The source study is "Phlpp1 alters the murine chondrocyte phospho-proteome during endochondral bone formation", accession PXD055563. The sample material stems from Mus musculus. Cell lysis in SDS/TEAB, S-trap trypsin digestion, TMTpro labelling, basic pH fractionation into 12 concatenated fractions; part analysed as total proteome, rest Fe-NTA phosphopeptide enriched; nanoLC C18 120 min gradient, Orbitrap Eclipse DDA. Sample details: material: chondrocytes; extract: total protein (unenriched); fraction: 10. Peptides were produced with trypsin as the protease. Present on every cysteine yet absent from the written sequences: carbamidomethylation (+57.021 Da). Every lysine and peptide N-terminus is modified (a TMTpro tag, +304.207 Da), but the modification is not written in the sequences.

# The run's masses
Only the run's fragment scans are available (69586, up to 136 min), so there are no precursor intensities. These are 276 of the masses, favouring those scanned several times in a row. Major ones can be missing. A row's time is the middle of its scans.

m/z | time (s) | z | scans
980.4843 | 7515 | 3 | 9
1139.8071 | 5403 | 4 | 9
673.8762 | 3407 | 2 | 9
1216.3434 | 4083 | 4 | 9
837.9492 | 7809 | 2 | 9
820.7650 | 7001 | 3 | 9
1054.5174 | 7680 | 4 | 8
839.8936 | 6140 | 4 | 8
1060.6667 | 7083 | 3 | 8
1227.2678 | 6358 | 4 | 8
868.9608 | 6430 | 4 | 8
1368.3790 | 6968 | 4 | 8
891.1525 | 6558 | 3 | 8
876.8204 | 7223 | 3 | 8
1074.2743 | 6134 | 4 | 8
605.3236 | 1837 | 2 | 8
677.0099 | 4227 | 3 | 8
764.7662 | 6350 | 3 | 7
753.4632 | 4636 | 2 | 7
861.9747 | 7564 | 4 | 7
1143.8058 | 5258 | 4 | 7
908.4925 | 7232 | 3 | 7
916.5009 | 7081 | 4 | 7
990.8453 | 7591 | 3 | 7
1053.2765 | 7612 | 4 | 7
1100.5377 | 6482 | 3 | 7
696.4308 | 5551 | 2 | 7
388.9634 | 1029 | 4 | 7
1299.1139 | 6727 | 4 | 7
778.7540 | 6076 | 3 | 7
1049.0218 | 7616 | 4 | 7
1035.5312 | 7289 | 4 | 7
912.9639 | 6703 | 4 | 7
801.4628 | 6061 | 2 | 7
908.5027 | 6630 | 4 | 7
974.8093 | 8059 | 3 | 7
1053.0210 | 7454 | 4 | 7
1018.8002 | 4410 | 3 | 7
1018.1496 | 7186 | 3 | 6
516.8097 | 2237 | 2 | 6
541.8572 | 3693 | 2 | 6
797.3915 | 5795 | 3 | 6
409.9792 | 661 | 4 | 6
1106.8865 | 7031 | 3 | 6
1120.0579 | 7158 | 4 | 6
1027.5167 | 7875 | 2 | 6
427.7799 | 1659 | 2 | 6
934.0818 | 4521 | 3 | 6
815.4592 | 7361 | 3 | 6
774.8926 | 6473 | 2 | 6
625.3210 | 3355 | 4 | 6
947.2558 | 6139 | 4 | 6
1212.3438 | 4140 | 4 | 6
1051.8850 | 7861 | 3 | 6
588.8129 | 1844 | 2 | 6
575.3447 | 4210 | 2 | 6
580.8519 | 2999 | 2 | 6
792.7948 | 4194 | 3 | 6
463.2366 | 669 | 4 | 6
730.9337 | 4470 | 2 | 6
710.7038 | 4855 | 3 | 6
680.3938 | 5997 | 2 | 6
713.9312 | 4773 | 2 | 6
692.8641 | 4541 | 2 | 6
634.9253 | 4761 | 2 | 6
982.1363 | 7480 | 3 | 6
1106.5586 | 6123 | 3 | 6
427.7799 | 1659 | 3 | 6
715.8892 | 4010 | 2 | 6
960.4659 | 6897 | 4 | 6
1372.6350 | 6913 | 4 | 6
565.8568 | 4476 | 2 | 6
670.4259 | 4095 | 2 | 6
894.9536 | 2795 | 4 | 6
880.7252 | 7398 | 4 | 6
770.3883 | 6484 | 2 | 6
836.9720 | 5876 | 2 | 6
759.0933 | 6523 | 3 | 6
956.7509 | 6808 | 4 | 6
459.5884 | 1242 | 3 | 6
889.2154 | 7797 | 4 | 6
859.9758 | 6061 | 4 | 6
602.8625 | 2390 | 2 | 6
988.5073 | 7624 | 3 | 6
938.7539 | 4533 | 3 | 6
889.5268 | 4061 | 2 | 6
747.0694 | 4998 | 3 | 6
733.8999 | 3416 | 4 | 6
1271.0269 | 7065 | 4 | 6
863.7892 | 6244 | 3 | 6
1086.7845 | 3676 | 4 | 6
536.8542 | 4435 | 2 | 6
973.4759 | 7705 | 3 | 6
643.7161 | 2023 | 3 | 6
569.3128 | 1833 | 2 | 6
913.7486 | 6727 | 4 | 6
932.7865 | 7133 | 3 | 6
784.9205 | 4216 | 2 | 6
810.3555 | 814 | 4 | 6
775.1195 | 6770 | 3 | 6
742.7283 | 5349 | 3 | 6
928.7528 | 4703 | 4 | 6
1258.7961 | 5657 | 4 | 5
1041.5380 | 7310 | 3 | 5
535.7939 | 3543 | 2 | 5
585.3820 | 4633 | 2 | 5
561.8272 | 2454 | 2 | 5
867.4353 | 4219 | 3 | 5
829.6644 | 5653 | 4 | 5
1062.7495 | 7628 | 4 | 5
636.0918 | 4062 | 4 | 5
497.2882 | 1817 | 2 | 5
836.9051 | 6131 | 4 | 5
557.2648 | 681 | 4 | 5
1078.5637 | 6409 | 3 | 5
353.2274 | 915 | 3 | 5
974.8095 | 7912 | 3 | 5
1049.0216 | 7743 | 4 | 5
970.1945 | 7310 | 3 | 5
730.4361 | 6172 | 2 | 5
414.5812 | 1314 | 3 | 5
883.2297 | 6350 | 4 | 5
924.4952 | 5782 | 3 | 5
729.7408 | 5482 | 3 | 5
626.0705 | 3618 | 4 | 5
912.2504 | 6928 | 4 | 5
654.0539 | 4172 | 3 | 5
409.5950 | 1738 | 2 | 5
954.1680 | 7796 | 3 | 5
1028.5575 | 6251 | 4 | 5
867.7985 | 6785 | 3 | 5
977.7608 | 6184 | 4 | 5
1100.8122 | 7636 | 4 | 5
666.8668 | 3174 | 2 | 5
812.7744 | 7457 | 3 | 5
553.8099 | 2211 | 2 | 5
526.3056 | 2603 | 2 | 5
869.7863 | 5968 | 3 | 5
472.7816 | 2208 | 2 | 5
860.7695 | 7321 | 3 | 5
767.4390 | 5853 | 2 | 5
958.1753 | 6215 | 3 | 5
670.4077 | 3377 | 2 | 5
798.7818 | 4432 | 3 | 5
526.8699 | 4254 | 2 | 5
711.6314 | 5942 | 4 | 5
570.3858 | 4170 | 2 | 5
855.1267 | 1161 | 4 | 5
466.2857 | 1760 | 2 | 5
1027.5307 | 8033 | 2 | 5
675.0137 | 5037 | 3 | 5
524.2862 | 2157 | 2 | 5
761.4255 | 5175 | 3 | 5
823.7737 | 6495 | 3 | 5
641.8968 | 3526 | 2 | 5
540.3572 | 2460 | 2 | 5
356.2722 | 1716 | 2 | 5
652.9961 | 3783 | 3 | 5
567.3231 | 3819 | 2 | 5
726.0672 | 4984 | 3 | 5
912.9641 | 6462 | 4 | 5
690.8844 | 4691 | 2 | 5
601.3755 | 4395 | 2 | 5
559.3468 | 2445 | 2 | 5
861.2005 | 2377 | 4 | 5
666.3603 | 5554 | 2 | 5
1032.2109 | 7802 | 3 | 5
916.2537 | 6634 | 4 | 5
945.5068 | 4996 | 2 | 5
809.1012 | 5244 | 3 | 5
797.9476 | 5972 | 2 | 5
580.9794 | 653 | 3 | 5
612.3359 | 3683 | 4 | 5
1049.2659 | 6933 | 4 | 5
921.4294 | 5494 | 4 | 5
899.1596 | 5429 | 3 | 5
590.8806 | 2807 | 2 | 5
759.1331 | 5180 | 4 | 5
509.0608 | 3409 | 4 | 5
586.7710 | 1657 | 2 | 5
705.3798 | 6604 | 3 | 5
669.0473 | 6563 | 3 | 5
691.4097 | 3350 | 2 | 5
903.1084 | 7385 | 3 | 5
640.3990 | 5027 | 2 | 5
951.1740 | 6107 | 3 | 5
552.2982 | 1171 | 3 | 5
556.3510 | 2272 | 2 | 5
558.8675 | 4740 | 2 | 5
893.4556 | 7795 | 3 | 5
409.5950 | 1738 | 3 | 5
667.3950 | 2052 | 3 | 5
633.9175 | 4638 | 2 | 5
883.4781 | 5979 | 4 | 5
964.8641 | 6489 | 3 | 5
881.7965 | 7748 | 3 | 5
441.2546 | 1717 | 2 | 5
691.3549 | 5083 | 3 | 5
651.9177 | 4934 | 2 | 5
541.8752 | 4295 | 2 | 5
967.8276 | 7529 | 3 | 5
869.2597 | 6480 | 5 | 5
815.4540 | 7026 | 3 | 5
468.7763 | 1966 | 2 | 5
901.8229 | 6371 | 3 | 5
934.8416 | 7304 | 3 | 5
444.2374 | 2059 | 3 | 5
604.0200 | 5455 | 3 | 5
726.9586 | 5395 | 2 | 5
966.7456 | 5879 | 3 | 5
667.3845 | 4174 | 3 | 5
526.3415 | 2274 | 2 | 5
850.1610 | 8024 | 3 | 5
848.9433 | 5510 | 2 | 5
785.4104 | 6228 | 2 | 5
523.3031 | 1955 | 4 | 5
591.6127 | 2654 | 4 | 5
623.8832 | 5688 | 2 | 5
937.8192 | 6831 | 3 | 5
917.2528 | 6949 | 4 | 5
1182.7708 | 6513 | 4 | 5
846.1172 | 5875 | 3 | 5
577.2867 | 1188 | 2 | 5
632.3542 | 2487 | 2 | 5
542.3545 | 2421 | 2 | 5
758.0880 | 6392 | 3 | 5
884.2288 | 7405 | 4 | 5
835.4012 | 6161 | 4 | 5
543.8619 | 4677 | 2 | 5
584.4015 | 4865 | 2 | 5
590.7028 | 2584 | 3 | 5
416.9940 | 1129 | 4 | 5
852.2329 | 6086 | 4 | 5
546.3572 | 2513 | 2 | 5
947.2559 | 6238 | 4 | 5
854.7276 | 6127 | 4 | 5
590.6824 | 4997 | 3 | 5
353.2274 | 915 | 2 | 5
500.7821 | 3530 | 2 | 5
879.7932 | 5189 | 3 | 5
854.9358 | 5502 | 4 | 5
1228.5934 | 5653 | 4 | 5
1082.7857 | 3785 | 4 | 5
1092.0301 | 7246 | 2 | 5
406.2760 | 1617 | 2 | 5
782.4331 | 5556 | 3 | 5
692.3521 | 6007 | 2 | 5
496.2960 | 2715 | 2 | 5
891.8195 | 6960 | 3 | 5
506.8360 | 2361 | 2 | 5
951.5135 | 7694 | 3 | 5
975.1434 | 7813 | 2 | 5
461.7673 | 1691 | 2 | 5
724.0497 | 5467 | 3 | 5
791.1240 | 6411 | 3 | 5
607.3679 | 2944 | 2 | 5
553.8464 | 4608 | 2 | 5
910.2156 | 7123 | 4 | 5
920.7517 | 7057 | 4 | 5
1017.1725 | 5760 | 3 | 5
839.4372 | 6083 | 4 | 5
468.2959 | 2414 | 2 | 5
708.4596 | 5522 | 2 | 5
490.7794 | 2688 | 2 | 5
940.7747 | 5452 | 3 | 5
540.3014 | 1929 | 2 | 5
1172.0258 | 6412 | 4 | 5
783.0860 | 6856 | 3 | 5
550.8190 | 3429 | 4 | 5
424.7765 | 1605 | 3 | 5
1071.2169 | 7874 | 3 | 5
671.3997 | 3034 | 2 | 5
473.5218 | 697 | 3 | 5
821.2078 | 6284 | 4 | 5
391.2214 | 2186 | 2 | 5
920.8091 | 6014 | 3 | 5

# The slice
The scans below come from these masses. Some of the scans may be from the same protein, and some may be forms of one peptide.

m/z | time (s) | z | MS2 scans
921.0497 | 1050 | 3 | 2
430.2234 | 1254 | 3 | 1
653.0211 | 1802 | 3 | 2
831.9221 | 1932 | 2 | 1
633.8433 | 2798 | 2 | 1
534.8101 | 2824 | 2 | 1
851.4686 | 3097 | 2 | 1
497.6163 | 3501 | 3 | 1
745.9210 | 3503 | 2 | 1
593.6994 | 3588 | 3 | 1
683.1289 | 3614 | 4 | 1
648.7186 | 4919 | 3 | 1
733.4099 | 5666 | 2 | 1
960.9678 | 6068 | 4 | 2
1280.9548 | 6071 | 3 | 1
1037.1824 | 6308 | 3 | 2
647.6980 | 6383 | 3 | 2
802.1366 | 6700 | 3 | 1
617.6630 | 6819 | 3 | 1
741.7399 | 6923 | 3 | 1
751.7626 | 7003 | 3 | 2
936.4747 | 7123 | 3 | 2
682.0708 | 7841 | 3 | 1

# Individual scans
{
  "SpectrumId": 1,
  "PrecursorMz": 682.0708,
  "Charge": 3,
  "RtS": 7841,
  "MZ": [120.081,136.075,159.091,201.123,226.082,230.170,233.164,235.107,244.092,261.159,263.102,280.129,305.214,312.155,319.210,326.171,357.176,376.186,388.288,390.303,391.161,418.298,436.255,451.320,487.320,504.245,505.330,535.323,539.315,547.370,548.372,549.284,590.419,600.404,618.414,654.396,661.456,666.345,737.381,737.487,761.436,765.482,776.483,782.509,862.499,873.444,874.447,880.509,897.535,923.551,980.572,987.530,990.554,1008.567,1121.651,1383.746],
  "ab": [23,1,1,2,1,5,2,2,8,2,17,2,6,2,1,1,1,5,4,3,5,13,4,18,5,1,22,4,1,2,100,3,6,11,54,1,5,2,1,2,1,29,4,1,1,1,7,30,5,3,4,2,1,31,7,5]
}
Peaks accounted for: 451.320: y_1; 548.372: y_2; 661.456: y_3; 776.483: y_4; 923.551: y_5; 418.298: b_1; 505.330: b_2; 618.414: b_3; 765.482: b_4; 880.509: b_5; 1008.567: b_6; 1121.651: b_7; 1383.746: b_9; 761.436: y_10-H2O 2+; 487.320: b_2-H2O; 600.404: b_3-H2O; 862.499: b_5-H2O; 990.554: b_6-H2O; 390.303: a_1; 590.419: a_3; 737.487: a_4; 980.572: a_6; 201.123: SI internal; 233.164: IF-CO internal; 235.107: FD-CO internal; 244.092: DQ internal; 261.159: IF internal; 263.102: FD internal; 326.171: DIP internal; 357.176: DQL internal; 376.186: IFD internal; 391.161: FDQ internal; 504.245: IFDQ internal; 120.081: Imm-F; 305.214: whole tag
Rank 1: LSIFDQLFDIPK (prob. 99%)
From: Splicing factor 3A subunit 3 (Sf3a3, Q9D554)

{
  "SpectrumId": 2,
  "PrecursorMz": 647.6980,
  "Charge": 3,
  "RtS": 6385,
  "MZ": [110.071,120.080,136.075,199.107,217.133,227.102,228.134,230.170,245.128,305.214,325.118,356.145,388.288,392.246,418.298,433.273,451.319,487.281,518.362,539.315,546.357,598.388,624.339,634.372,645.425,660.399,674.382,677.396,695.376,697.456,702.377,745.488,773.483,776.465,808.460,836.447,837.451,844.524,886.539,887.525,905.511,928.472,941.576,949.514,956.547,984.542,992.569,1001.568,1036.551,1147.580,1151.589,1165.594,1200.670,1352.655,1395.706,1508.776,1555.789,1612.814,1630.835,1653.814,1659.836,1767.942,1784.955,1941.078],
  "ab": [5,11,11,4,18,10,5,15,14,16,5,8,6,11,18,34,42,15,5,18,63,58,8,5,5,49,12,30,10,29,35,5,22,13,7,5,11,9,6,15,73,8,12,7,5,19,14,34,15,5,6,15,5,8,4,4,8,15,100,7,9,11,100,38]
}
Peaks accounted for: none
Rank 1: unidentified

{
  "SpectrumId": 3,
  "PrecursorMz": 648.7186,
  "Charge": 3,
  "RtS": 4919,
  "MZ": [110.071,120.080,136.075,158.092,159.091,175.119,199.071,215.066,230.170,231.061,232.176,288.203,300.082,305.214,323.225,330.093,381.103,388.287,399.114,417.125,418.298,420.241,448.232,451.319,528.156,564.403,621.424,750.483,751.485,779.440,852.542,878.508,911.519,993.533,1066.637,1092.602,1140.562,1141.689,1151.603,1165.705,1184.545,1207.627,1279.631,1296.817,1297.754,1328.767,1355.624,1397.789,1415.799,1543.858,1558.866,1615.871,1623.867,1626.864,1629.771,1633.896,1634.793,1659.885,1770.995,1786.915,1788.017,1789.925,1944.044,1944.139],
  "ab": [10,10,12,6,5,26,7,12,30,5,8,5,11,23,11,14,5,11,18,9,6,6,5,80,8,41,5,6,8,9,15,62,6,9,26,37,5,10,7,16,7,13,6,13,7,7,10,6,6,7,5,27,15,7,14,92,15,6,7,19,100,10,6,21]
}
Peaks accounted for: 175.119: y_1; 288.203: y_2; 779.440: y_6; 878.508: y_7; 993.533: y_8; 1092.602: y_9; 1207.627: y_10; 852.542: b_2; 1066.637: b_4; 1165.705: b_5; 1328.767: b_6; 1415.799: b_7; 1543.858: b_8; 158.092: y_1-NH3; 1397.789: b_7-H2O; 1944.139: precursor; 136.075: Imm-Y; 305.214: whole tag
Rank 1: KDVDVYSQILR (prob. 99%)
From: Nuclear pore complex protein Nup85 (Nup85, Q8R480)

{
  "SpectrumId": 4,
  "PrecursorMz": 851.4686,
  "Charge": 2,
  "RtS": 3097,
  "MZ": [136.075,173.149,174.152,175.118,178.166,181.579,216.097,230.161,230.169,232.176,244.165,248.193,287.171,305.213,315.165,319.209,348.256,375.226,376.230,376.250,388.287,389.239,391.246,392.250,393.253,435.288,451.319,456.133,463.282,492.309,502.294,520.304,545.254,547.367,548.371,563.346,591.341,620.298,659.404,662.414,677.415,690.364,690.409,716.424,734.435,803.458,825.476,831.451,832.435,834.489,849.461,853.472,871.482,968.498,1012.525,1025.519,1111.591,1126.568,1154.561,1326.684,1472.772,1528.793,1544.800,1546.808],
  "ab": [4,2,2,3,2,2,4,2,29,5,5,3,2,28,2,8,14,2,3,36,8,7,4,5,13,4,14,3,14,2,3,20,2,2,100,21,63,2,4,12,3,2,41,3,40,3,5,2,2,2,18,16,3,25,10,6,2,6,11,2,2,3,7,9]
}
Peaks accounted for: 451.319: y_1; 548.371: y_2; 677.415: y_3; 734.435: y_4; 849.461: y_5; 1012.525: y_6; 1111.591: y_7; 1326.684: y_10; 376.250: b_1; 463.282: b_2; 520.304: b_3; 591.341: b_4; 690.409: b_5; 853.472: b_6; 968.498: b_7; 1025.519: b_8; 1154.561: b_9; 659.404: y_3-H2O; 716.424: y_4-H2O; 831.451: y_5-H2O; 832.435: y_5-NH3; 502.294: b_3-H2O; 348.256: a_1; 435.288: a_2; 492.309: a_3; 563.346: a_4; 662.414: a_5; 825.476: a_6; 1126.568: a_9; 216.097: SGA internal; 315.165: SGAV internal; 136.075: Imm-Y; 305.213: whole tag
Rank 1: ASGAVYN[Deamidated]GEPK (prob. 99%)
From: Sphingosine-1-phosphate lyase 1 (Sgpl1, Q8R0X7)

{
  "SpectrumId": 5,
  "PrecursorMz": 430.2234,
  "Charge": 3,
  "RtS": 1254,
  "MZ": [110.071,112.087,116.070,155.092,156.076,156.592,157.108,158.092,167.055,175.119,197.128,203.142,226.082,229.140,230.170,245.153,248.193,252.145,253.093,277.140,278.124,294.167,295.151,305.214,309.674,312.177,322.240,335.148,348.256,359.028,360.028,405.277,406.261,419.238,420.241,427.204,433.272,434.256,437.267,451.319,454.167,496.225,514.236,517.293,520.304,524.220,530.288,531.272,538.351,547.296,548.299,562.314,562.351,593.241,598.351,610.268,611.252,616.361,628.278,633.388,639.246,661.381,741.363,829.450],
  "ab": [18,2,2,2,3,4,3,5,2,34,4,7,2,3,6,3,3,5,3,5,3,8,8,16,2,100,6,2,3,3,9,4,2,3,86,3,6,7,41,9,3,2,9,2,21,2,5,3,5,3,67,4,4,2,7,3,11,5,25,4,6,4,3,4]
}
Peaks accounted for: 175.119: y_1; 312.177: y_2; 156.592: y_2 2+; 427.204: y_3; 514.236: y_4; 628.278: y_5; 741.363: y_6; 420.241: b_1; 548.299: b_2; 661.381: b_3; 157.108: y_1-H2O; 158.092: y_1-NH3; 294.167: y_2-H2O; 295.151: y_2-NH3; 496.225: y_4-H2O; 610.268: y_5-H2O; 611.252: y_5-NH3; 530.288: b_2-H2O; 531.272: b_2-NH3; 520.304: a_2; 633.388: a_3; 253.093: DH internal; 454.167: NSDH internal; 110.071: Imm-H; 112.087: Imm-R-NH3; 305.214: whole tag
Rank 1: DQINSDHR (prob. 99%)
From: Splicing factor 3A subunit 3 (Sf3a3, Q9D554)

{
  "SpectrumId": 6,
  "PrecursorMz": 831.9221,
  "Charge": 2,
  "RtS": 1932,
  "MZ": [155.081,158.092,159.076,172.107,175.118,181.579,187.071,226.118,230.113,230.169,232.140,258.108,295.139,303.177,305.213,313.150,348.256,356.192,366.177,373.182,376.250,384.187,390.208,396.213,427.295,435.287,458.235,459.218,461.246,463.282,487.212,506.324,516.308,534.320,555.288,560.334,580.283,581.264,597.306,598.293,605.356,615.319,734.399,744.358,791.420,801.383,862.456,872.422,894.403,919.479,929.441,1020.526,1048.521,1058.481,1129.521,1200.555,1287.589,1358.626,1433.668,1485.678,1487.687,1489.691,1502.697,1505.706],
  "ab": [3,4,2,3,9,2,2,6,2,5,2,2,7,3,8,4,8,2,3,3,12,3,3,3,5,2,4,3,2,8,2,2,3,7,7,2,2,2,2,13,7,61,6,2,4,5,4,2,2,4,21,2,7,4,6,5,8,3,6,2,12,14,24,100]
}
Peaks accounted for: 175.118: y_1; 232.140: y_2; 303.177: y_3; 390.208: y_4; 461.246: y_5; 615.319: y_7; 744.358: y_8; 801.383: y_9; 872.422: y_10; 929.441: y_11; 1058.481: y_12; 1129.521: y_13; 1200.555: y_14; 1287.589: y_15; 376.250: b_1; 463.282: b_2; 534.320: b_3; 605.356: b_4; 734.399: b_5; 791.420: b_6; 862.456: b_7; 919.479: b_8; 1048.521: b_9; 158.092: y_1-NH3; 373.182: y_4-NH3; 597.306: y_7-H2O; 598.293: y_7-NH3; 516.308: b_3-H2O; 348.256: a_1; 435.287: a_2; 506.324: a_3; 1020.526: a_9; 155.081: PG internal; 159.076: SA internal; 187.071: EG internal; 226.118: PGA internal; 230.113: SAA internal; 258.108: AEG internal; 313.150: PGAS internal; 384.187: PGASA internal; 305.213: whole tag
Rank 1: ASAAEGAGEPGASAGR (prob. 99%)
From: WD repeat-containing protein 26 (Wdr26, A0A494BB75)

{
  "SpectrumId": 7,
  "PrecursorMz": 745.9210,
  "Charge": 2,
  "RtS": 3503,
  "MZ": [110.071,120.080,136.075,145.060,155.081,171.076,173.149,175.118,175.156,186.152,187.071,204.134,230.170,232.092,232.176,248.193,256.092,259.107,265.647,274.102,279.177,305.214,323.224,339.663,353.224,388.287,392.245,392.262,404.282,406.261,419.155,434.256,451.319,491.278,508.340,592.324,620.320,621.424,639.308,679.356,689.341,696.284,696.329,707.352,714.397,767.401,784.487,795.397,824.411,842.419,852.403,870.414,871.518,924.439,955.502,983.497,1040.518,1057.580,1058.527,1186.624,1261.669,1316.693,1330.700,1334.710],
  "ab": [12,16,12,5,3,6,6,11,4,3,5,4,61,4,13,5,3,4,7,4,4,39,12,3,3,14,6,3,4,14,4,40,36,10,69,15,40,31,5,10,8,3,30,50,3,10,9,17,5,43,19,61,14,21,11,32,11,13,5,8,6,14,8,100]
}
Peaks accounted for: 451.319: y_1; 508.340: y_2; 621.424: y_3; 784.487: y_4; 871.518: y_5; 1057.580: y_7; 434.256: b_1; 491.278: b_2; 620.320: b_3; 707.352: b_4; 870.414: b_5; 983.497: b_6; 1040.518: b_7; 689.341: b_4-H2O; 852.403: b_5-H2O; 406.261: a_1; 592.324: a_3; 679.356: a_4; 842.419: a_5; 955.502: a_6; 187.071: GE internal; 256.092: GES-H2O internal; 274.102: GES internal; 136.075: Imm-Y; 305.214: whole tag
Rank 1: EGESYIGK (prob. 99%)
From: Tubby-related protein 3 (Tulp3, O88413)

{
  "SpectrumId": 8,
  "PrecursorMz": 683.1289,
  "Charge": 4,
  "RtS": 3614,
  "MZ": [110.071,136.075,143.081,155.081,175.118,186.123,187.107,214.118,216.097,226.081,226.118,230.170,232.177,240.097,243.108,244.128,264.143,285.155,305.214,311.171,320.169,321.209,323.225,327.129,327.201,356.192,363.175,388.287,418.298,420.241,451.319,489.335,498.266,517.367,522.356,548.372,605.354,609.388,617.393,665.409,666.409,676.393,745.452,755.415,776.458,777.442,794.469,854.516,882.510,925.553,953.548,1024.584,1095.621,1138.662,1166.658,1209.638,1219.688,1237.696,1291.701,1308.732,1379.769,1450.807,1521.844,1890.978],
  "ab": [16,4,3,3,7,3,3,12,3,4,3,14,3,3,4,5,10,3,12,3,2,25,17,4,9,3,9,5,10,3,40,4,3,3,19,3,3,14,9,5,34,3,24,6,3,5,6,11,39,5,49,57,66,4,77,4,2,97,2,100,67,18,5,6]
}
Peaks accounted for: 451.319: y_1; 522.356: y_2; 609.388: y_3; 666.409: y_4; 794.469: y_5; 418.298: b_1; 489.335: b_2; 617.393: b_3; 745.452: b_4; 882.510: b_5; 953.548: b_6; 1024.584: b_7; 1095.621: b_8; 1166.658: b_9; 1237.696: b_10; 1308.732: b_11; 1379.769: b_12; 1450.807: b_13; 1521.844: b_14; 776.458: y_5-H2O; 777.442: y_5-NH3; 1219.688: b_10-H2O; 1291.701: b_11-NH3; 854.516: a_5; 925.553: a_6; 1138.662: a_9; 143.081: AA internal; 214.118: AAA internal; 216.097: TN internal; 226.118: AAT-H2O internal; 243.108: NQ internal; 244.128: AAT internal; 285.155: AAAA internal; 110.071: Imm-H; 305.214: whole tag
Rank 1: LAQQHAAAAAAAAAATNQQGSAK (prob. 99%)
From: F-box-like/WD repeat-containing protein TBL1XR1 (Tbl1xr1, Q8BHJ5)

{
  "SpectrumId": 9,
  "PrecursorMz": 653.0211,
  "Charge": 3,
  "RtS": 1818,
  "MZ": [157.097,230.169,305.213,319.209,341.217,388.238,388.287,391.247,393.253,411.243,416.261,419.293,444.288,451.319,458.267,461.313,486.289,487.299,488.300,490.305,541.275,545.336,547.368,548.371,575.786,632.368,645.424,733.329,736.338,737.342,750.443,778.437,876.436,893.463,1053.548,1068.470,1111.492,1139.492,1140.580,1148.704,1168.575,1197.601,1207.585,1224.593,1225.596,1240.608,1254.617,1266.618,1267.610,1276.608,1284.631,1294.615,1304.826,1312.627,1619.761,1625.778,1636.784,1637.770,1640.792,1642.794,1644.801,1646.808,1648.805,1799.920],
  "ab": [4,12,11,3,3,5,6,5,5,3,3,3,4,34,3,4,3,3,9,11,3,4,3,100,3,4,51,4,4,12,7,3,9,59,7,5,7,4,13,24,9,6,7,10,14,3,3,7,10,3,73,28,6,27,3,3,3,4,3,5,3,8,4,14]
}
Peaks accounted for: 451.319: y_1; 548.371: y_2; 645.424: y_3; 461.313: b_1; 778.437: b_4; 893.463: b_5; 541.275: b_7 2+; 1168.575: b_8; 1225.596: b_9; 1312.627: b_10; 545.336: b_2-NH3; 632.368: b_3-NH3; 876.436: b_5-NH3; 575.786: b_8-H2O 2+; 1207.585: b_9-H2O; 1294.615: b_10-H2O; 750.443: a_4; 1140.580: a_8; 1197.601: a_9; 1284.631: a_10; 305.213: whole tag
Rank 1: RTSEDTSSGSPPK (prob. 99%)
From: Apoptosis inhibitor 5 (Api5, O35841)

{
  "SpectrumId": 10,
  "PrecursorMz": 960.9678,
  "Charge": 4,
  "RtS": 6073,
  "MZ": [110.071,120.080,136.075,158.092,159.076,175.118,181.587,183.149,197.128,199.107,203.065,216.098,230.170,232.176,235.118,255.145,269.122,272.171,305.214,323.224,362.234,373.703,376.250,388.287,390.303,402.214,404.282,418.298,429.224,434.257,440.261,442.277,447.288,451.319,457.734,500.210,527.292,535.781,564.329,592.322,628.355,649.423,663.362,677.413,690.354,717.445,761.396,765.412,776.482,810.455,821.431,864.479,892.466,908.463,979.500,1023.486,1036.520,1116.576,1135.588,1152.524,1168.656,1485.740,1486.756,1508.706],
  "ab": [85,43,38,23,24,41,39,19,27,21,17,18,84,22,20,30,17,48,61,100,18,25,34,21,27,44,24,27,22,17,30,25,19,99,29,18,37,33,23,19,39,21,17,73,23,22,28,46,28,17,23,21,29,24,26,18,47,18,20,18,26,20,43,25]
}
Peaks accounted for: 175.118: y_1; 272.171: y_2; 440.261: y_4; 527.292: y_5; 690.354: y_6; 761.396: y_7; 908.463: y_8; 1023.486: y_9; 1152.524: y_10; 1508.706: y_13; 376.250: b_1; 447.288: b_2; 663.362: b_4; 821.431: b_6; 892.466: b_7; 979.500: b_8; 1036.520: b_9; 1135.588: b_10; 158.092: y_1-NH3; 255.145: y_2-NH3; 216.098: GAS internal; 120.080: Imm-F; 136.075: Imm-Y; 305.214: whole tag
Rank 1: AASETGASGVTAQQGDAQLGEVENLEDFAYSPAPR (prob. 99%)
From: Tubby-related protein 3 (Tulp3, O88413)

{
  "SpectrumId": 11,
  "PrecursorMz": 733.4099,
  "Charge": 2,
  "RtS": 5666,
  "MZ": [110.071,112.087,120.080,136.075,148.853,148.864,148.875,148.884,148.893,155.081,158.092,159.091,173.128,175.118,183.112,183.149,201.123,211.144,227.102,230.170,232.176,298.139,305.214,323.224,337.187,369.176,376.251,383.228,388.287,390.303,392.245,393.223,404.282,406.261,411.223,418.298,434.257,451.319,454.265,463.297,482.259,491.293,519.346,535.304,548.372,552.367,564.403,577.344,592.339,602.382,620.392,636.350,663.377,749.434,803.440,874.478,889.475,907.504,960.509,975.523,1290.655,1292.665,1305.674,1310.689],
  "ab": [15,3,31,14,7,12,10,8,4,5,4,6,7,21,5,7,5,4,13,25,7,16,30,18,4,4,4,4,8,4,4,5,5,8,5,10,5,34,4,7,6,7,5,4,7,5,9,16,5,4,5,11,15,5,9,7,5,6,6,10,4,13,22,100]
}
Peaks accounted for: 175.118: y_1; 393.223: y_3; 577.344: y_5; 803.440: y_7; 874.478: y_8; 975.523: y_9; 491.293: b_1; 592.339: b_2; 663.377: b_3; 889.475: b_5; 960.509: b_6; 158.092: y_1-NH3; 463.297: a_1; 298.139: APE internal; 369.176: APEA internal; 411.223: PEAI internal; 482.259: PEAIA internal; 112.087: Imm-R-NH3; 120.080: Imm-F; 159.091: Imm-W; 305.214: whole tag
Rank 1: WTAPEAIAFR (prob. 99%)
From: Ephrin type-A receptor 5 (Epha5, Q60629) (or a close relative)

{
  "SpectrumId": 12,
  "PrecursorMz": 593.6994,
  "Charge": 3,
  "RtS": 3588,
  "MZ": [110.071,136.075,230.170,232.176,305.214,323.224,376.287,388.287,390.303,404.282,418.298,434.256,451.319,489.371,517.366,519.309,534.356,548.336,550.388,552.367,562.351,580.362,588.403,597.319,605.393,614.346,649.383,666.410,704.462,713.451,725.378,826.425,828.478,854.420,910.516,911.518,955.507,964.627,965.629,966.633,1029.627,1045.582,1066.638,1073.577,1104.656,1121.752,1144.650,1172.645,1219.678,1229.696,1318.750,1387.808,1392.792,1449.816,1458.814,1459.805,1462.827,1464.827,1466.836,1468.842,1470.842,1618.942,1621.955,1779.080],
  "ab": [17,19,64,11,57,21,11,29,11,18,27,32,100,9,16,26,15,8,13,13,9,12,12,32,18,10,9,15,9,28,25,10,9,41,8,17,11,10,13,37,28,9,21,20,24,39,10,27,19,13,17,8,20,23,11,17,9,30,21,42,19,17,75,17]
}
Peaks accounted for: 451.319: y_1; 550.388: y_2; 713.451: y_3; 828.478: y_4; 404.282: b_1; 519.309: b_2; 1066.638: b_4; 1229.696: b_5; 376.287: a_1; 1779.080: precursor; 136.075: Imm-Y; 305.214: whole tag
Rank 1: VDKDYVK (prob. 99%)
From: Sphingosine-1-phosphate lyase 1 (Sgpl1, Q8R0X7)

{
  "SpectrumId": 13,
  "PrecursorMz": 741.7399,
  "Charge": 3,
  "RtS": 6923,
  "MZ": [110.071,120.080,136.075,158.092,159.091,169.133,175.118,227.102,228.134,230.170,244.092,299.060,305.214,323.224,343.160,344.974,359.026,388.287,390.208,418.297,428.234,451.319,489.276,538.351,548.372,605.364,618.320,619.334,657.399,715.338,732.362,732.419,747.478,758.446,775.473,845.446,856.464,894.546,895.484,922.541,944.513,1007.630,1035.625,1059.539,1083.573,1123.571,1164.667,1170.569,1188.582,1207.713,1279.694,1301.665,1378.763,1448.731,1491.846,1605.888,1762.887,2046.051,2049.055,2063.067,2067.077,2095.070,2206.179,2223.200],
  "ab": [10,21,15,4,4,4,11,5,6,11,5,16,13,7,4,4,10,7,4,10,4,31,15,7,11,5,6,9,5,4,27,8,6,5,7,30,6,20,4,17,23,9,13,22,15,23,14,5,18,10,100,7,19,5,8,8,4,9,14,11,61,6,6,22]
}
Peaks accounted for: 175.118: y_1; 390.208: y_3; 489.276: y_4; 618.320: y_5; 732.362: y_6; 845.446: y_7; 944.513: y_8; 1059.539: y_9; 1188.582: y_10; 1301.665: y_11; 1448.731: y_12; 1762.887: y_16; 775.473: b_5; 922.541: b_6; 1035.625: b_7; 1164.667: b_8; 1279.694: b_9; 1378.763: b_10; 1491.846: b_11; 1605.888: b_12; 158.092: y_1-NH3; 715.338: y_6-NH3; 1170.569: y_10-H2O; 657.399: b_4-NH3; 758.446: b_5-NH3; 747.478: a_5; 894.546: a_6; 1007.630: a_7; 2223.200: precursor; 228.134: LN internal; 244.092: NE internal; 343.160: NEV internal; 120.080: Imm-F; 305.214: whole tag
Rank 1: RGGVTFLEDVLNEVQSR (prob. 99%)
From: Probable arginine--tRNA ligase, mitochondrial (Rars2, Q3U186)

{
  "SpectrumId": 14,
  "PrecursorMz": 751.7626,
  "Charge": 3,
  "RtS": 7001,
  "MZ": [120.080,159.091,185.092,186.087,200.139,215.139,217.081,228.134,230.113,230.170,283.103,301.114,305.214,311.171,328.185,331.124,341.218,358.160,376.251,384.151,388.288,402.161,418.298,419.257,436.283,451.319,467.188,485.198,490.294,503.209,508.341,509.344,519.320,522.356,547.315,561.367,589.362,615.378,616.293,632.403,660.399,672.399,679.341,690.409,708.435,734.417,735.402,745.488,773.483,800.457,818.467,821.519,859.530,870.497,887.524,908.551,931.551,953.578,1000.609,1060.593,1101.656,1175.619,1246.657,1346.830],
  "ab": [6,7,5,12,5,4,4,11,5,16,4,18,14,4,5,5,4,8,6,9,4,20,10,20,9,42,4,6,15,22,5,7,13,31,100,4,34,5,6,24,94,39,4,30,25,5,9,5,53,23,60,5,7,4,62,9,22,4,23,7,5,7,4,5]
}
Peaks accounted for: 451.319: y_1; 522.356: y_2; 708.435: y_3; 821.519: y_4; 908.551: y_5; 376.251: b_1; 490.294: b_2; 589.362: b_3; 690.409: b_4; 818.467: b_5; 931.551: b_6; 1060.593: b_7; 1175.619: b_8; 1246.657: b_9; 672.399: b_4-H2O; 800.457: b_5-H2O; 561.367: a_3; 358.160: IED internal; 159.091: Imm-W; 305.214: whole tag
Rank 1: ANVTQIEDAVSLWAK (prob. 99%)
From: Splicing factor 3A subunit 3 (Sf3a3, Q9D554)

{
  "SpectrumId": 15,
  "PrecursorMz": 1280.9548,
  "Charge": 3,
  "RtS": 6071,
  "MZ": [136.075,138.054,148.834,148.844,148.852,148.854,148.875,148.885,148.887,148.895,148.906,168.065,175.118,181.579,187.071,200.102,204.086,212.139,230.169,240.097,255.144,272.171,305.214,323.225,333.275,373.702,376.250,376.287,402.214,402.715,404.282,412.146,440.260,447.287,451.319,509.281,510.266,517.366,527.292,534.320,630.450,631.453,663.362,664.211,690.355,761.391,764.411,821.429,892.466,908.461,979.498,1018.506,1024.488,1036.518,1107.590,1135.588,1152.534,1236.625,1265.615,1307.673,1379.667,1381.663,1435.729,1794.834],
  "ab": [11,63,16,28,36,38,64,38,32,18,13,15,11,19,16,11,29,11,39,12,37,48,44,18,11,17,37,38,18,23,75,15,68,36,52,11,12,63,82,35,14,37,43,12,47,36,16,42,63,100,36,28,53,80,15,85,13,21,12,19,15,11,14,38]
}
The same neutral mass as scan 10, in a different charge state and at about the same time. Shared peaks include that scan's y_1, y_2, y_4, y_5, y_6, y_7, y_8 and y_10.
Peaks accounted for: 175.118: y_1; 272.171: y_2; 440.260: y_4; 527.292: y_5; 690.355: y_6; 761.391: y_7; 908.461: y_8; 1152.534: y_10; 1265.615: y_11; 1379.667: y_12; 376.250: b_1; 447.287: b_2; 534.320: b_3; 663.362: b_4; 764.411: b_5; 821.429: b_6; 892.466: b_7; 979.498: b_8; 1036.518: b_9; 1135.588: b_10; 1236.625: b_11; 1307.673: b_12; 1435.729: b_13; 255.144: y_2-NH3; 509.281: y_5-H2O; 510.266: y_5-NH3; 1018.506: b_9-H2O; 1107.590: a_10; 187.071: DA internal; 200.102: AQ internal; 136.075: Imm-Y; 305.214: whole tag
Rank 1: AASETGASGVTAQQGDAQLGEVENLEDFAYSPAPR (prob. 99%)
From: Tubby-related protein 3 (Tulp3, O88413)

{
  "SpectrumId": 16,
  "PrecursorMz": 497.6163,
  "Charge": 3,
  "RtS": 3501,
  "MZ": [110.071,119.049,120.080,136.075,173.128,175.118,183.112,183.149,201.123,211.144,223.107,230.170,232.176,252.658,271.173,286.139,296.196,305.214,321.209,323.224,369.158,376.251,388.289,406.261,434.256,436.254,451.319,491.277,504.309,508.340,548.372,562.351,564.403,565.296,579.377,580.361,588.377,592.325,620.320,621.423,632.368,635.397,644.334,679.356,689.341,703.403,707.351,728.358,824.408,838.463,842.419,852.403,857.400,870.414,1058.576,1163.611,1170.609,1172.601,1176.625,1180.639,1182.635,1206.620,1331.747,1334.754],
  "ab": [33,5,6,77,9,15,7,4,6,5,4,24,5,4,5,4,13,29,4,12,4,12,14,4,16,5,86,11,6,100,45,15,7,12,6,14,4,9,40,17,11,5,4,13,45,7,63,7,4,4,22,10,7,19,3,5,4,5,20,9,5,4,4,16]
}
Same neutral mass as scan 7, at another charge and at about the same time. Shared peaks include scan 7's b_1, b_2, b_3, b_4, b_5, y_1, y_2 and y_3.
Peaks accounted for: 451.319: y_1; 508.340: y_2; 621.423: y_3; 434.256: b_1; 491.277: b_2; 620.320: b_3; 707.351: b_4; 870.414: b_5; 689.341: b_4-H2O; 852.403: b_5-H2O; 406.261: a_1; 592.325: a_3; 679.356: a_4; 842.419: a_5; 136.075: Imm-Y; 305.214: whole tag
Rank 1: EGESYIGK (prob. 99%)
From: Tubby-related protein 3 (Tulp3, O88413)

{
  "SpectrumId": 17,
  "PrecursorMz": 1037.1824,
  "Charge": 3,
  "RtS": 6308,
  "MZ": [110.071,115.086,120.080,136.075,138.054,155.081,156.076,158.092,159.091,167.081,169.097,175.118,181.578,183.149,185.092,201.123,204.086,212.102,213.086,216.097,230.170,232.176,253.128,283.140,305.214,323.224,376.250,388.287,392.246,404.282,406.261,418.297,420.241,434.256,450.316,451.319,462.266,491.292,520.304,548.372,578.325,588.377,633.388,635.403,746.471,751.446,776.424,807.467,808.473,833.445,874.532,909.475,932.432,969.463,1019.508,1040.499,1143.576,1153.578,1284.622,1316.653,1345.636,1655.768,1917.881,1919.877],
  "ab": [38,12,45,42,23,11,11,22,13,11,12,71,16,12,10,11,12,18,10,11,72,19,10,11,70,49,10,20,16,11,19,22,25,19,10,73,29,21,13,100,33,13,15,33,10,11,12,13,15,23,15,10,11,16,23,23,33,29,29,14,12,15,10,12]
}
Peaks accounted for: 175.118: y_1; 462.266: y_4; 969.463: y_9; 1040.499: y_10; 1153.578: y_11; 1284.622: y_12; 491.292: b_1; 578.325: b_2; 776.424: b_4; 833.445: b_5; 1316.653: b_10; 158.092: y_1-NH3; 212.102: GPG internal; 283.140: PNA internal; 120.080: Imm-F; 159.091: Imm-W; 305.214: whole tag
Rank 1: WSPTGPGTNNPNANLMLASASFDSTVR (prob. 90%)
From: F-box-like/WD repeat-containing protein TBL1XR1 (Tbl1xr1, Q8BHJ5)

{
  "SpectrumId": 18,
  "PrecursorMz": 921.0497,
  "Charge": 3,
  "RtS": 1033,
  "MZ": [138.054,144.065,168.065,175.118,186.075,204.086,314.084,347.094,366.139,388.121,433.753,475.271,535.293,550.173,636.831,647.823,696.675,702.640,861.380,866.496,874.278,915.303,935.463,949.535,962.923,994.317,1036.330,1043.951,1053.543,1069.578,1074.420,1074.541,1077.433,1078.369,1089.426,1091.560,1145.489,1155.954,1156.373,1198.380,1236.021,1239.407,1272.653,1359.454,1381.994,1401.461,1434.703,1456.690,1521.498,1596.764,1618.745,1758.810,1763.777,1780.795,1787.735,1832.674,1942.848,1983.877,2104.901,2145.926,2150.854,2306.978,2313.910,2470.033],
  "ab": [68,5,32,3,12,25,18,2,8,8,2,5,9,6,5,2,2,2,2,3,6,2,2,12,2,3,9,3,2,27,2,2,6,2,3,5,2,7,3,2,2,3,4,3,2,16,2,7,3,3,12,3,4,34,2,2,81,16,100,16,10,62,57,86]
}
Peaks accounted for: none
Rank 1: unknown

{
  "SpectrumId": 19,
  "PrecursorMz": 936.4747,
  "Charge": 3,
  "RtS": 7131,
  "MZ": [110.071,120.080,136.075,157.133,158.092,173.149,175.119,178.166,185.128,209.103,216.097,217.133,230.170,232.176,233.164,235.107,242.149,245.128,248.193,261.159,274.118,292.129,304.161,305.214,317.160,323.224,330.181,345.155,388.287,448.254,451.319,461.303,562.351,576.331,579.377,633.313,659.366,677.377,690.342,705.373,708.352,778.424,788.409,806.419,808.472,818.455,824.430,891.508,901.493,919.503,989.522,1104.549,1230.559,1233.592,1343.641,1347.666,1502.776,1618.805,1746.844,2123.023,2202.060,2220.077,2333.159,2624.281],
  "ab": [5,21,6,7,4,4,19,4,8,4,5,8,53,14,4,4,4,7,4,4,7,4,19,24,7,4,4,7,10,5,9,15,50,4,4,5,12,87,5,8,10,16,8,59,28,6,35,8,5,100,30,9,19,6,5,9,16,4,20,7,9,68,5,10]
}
Peaks accounted for: none
Rank 1: no confident match

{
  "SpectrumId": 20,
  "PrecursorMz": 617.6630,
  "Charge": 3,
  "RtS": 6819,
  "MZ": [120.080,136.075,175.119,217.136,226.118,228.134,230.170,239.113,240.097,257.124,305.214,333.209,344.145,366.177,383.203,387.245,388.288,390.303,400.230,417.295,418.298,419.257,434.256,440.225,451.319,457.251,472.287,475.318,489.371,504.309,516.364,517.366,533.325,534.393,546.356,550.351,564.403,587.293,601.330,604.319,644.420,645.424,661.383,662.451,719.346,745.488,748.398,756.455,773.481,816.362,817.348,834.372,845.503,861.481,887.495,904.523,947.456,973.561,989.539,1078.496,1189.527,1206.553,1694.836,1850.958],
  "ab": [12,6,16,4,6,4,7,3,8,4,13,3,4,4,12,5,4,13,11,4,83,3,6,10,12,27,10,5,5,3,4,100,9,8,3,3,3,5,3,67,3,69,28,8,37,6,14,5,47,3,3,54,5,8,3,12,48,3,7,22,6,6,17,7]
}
Peaks accounted for: 175.119: y_1; 400.230: y_3; 457.251: y_4; 604.319: y_5; 719.346: y_6; 834.372: y_7; 947.456: y_8; 1078.496: y_9; 1206.553: y_10; 418.298: b_1; 517.366: b_2; 645.424: b_3; 773.481: b_4; 904.523: b_5; 383.203: y_3-NH3; 440.225: y_4-NH3; 587.293: y_5-NH3; 816.362: y_7-H2O; 817.348: y_7-NH3; 1189.527: y_10-NH3; 756.455: b_4-NH3; 887.495: b_5-NH3; 390.303: a_1; 489.371: a_2; 745.488: a_4; 226.118: PQ internal; 228.134: VQ internal; 257.124: QQ internal; 344.145: LDD internal; 120.080: Imm-F; 305.214: whole tag
Rank 1: LVQQMLDDFGPQR (prob. 99%)
From: Uroporphyrinogen decarboxylase (Urod, P70697)

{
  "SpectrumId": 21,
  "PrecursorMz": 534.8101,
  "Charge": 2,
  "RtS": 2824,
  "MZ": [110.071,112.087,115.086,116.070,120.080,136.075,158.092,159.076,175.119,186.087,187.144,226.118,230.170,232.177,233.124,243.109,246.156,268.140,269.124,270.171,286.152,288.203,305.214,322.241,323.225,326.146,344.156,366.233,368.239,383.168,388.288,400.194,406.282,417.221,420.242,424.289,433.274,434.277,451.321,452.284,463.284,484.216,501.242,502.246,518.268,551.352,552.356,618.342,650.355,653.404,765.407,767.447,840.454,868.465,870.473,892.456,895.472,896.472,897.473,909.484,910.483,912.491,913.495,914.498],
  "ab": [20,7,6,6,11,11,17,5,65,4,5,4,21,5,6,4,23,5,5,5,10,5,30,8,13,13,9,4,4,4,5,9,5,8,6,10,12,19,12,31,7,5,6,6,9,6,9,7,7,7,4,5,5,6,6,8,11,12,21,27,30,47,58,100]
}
Peaks accounted for: 175.119: y_1; 417.221: y_4; 518.268: y_5; 452.284: b_1; 551.352: b_2; 158.092: y_1-NH3; 286.152: y_2-NH3; 400.194: y_4-NH3; 501.242: y_5-NH3; 424.289: a_1; 243.109: GGQ internal; 344.156: TGGQ internal; 112.087: Imm-R-NH3; 120.080: Imm-F; 305.214: whole tag
Rank 1: FVTGGQR (prob. 55%); else another sequence or form (prob. 45%)
From: WD repeat-containing protein 26 (Wdr26, A0A494BB75), if the peptide is right

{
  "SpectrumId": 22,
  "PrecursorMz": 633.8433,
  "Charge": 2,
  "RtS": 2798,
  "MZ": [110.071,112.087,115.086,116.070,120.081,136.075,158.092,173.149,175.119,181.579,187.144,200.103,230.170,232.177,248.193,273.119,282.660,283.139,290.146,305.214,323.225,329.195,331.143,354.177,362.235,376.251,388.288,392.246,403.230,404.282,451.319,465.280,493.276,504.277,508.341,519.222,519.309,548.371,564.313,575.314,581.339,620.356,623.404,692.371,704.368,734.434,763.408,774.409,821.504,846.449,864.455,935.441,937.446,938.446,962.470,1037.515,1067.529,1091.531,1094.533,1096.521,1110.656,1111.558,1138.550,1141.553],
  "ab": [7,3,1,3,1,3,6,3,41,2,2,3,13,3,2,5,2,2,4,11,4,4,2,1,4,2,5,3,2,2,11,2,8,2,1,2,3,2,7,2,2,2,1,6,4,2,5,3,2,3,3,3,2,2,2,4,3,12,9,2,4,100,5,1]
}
Peaks accounted for: 175.119: y_1; 290.146: y_2; 403.230: y_3; 504.277: y_4; 575.314: y_5; 774.409: y_7; 362.235: b_1; 493.276: b_2; 564.313: b_3; 692.371: b_4; 763.408: b_5; 864.455: b_6; 158.092: y_1-NH3; 273.119: y_2-NH3; 846.449: b_6-H2O; 465.280: a_2; 331.143: MAQ internal; 112.087: Imm-R-NH3; 305.214: whole tag
Rank 1: GMAQATIDR (prob. 99%)
From: Sphingosine-1-phosphate lyase 1 (Sgpl1, Q8R0X7)

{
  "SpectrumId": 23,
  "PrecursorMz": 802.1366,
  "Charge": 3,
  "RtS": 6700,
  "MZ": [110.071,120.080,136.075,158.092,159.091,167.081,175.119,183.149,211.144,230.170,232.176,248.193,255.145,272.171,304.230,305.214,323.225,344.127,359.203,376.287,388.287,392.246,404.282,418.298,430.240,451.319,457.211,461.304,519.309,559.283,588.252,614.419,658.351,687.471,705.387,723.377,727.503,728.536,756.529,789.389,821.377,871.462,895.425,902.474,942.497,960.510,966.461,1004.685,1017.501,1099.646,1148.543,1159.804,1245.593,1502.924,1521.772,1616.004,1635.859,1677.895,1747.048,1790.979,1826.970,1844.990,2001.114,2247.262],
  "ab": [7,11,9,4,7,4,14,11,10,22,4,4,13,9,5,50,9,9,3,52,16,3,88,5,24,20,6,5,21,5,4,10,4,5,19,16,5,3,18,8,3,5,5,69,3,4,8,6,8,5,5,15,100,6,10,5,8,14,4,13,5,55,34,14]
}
Peaks accounted for: 175.119: y_1; 272.171: y_2; 359.203: y_3; 430.240: y_4; 559.283: y_5; 658.351: y_6; 789.389: y_7; 902.474: y_8; 1017.501: y_9; 1148.543: y_10; 1245.593: y_11; 1677.895: y_12; 1790.979: y_13; 2001.114: y_15; 404.282: b_1; 614.419: b_3; 727.503: b_4; 1159.804: b_5; 1502.924: b_8; 1616.004: b_9; 1747.048: b_10; 158.092: y_1-NH3; 255.145: y_2-NH3; 376.287: a_1; 183.149: PI-CO internal; 211.144: PI internal; 344.127: PMD internal; 457.211: PMDL internal; 588.252: PMDLM internal; 756.529: PILK internal; 305.214: whole tag
Rank 1: VPILKPMDLMVEASPR (prob. 99%)
From: Serine/threonine-protein phosphatase 2A 55 kDa regulatory subunit B delta isoform (Ppp2r2d, Q925E7)

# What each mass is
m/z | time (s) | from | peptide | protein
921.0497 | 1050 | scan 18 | no label | -
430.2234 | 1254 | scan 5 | DQINSDHR | Sf3a3
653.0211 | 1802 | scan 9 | RTSEDTSSGSPPK | Api5
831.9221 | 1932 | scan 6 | ASAAEGAGEPGASAGR | Wdr26
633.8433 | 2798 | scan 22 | GMAQATIDR | Sgpl1
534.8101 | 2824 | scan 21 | FVTGGQR (uncertain) | Wdr26, if the peptide is right
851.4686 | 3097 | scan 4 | ASGAVYN[Deamidated]GEPK | Sgpl1
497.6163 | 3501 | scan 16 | EGESYIGK | Tulp3
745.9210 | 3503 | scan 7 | EGESYIGK | Tulp3
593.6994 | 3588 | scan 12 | VDKDYVK | Sgpl1
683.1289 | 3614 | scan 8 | LAQQHAAAAAAAAAATNQQGSAK | Tbl1xr1
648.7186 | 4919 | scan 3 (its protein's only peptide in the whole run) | KDVDVYSQILR | Nup85 (rests on one peptide)
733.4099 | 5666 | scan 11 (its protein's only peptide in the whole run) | WTAPEAIAFR | Epha5 (or a close relative) (rests on one peptide)
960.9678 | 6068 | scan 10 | AASETGASGVTAQQGDAQLGEVENLEDFAYSPAPR | Tulp3
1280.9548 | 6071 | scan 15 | AASETGASGVTAQQGDAQLGEVENLEDFAYSPAPR | Tulp3
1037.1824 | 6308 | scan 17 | WSPTGPGTNNPNANLMLASASFDSTVR | Tbl1xr1
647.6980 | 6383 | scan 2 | no label | -
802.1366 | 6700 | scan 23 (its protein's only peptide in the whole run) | VPILKPMDLMVEASPR | Ppp2r2d (rests on one peptide)
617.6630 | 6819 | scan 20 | LVQQMLDDFGPQR | Urod
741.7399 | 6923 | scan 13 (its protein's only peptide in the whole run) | RGGVTFLEDVLNEVQSR | Rars2 (rests on one peptide)
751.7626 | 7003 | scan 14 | ANVTQIEDAVSLWAK | Sf3a3
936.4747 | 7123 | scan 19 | no label | -
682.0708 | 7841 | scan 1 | LSIFDQLFDIPK | Sf3a3

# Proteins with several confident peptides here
- Scans 1, 5 and 14: 3 peptides of Splicing factor 3A subunit 3 (Sf3a3, Q9D554). These scans cover residues 35-42, 164-175 and 447-461 of its 501 residues.
- Scans 4, 12 and 22: 3 peptides of Sphingosine-1-phosphate lyase 1 (Sgpl1, Q8R0X7). These scans cover residues 108-114, 145-155 and 527-535 of its 568 residues.
- Scans 7, 10, 15 and 16: 2 peptides of Tubby-related protein 3 (Tulp3, O88413). These scans cover residues 182-216 and 279-286 of its 460 residues.
- Scans 8 and 17: 2 peptides of F-box-like/WD repeat-containing protein TBL1XR1 (Tbl1xr1, Q8BHJ5). These scans cover residues 103-125 and 399-425 of its 514 residues.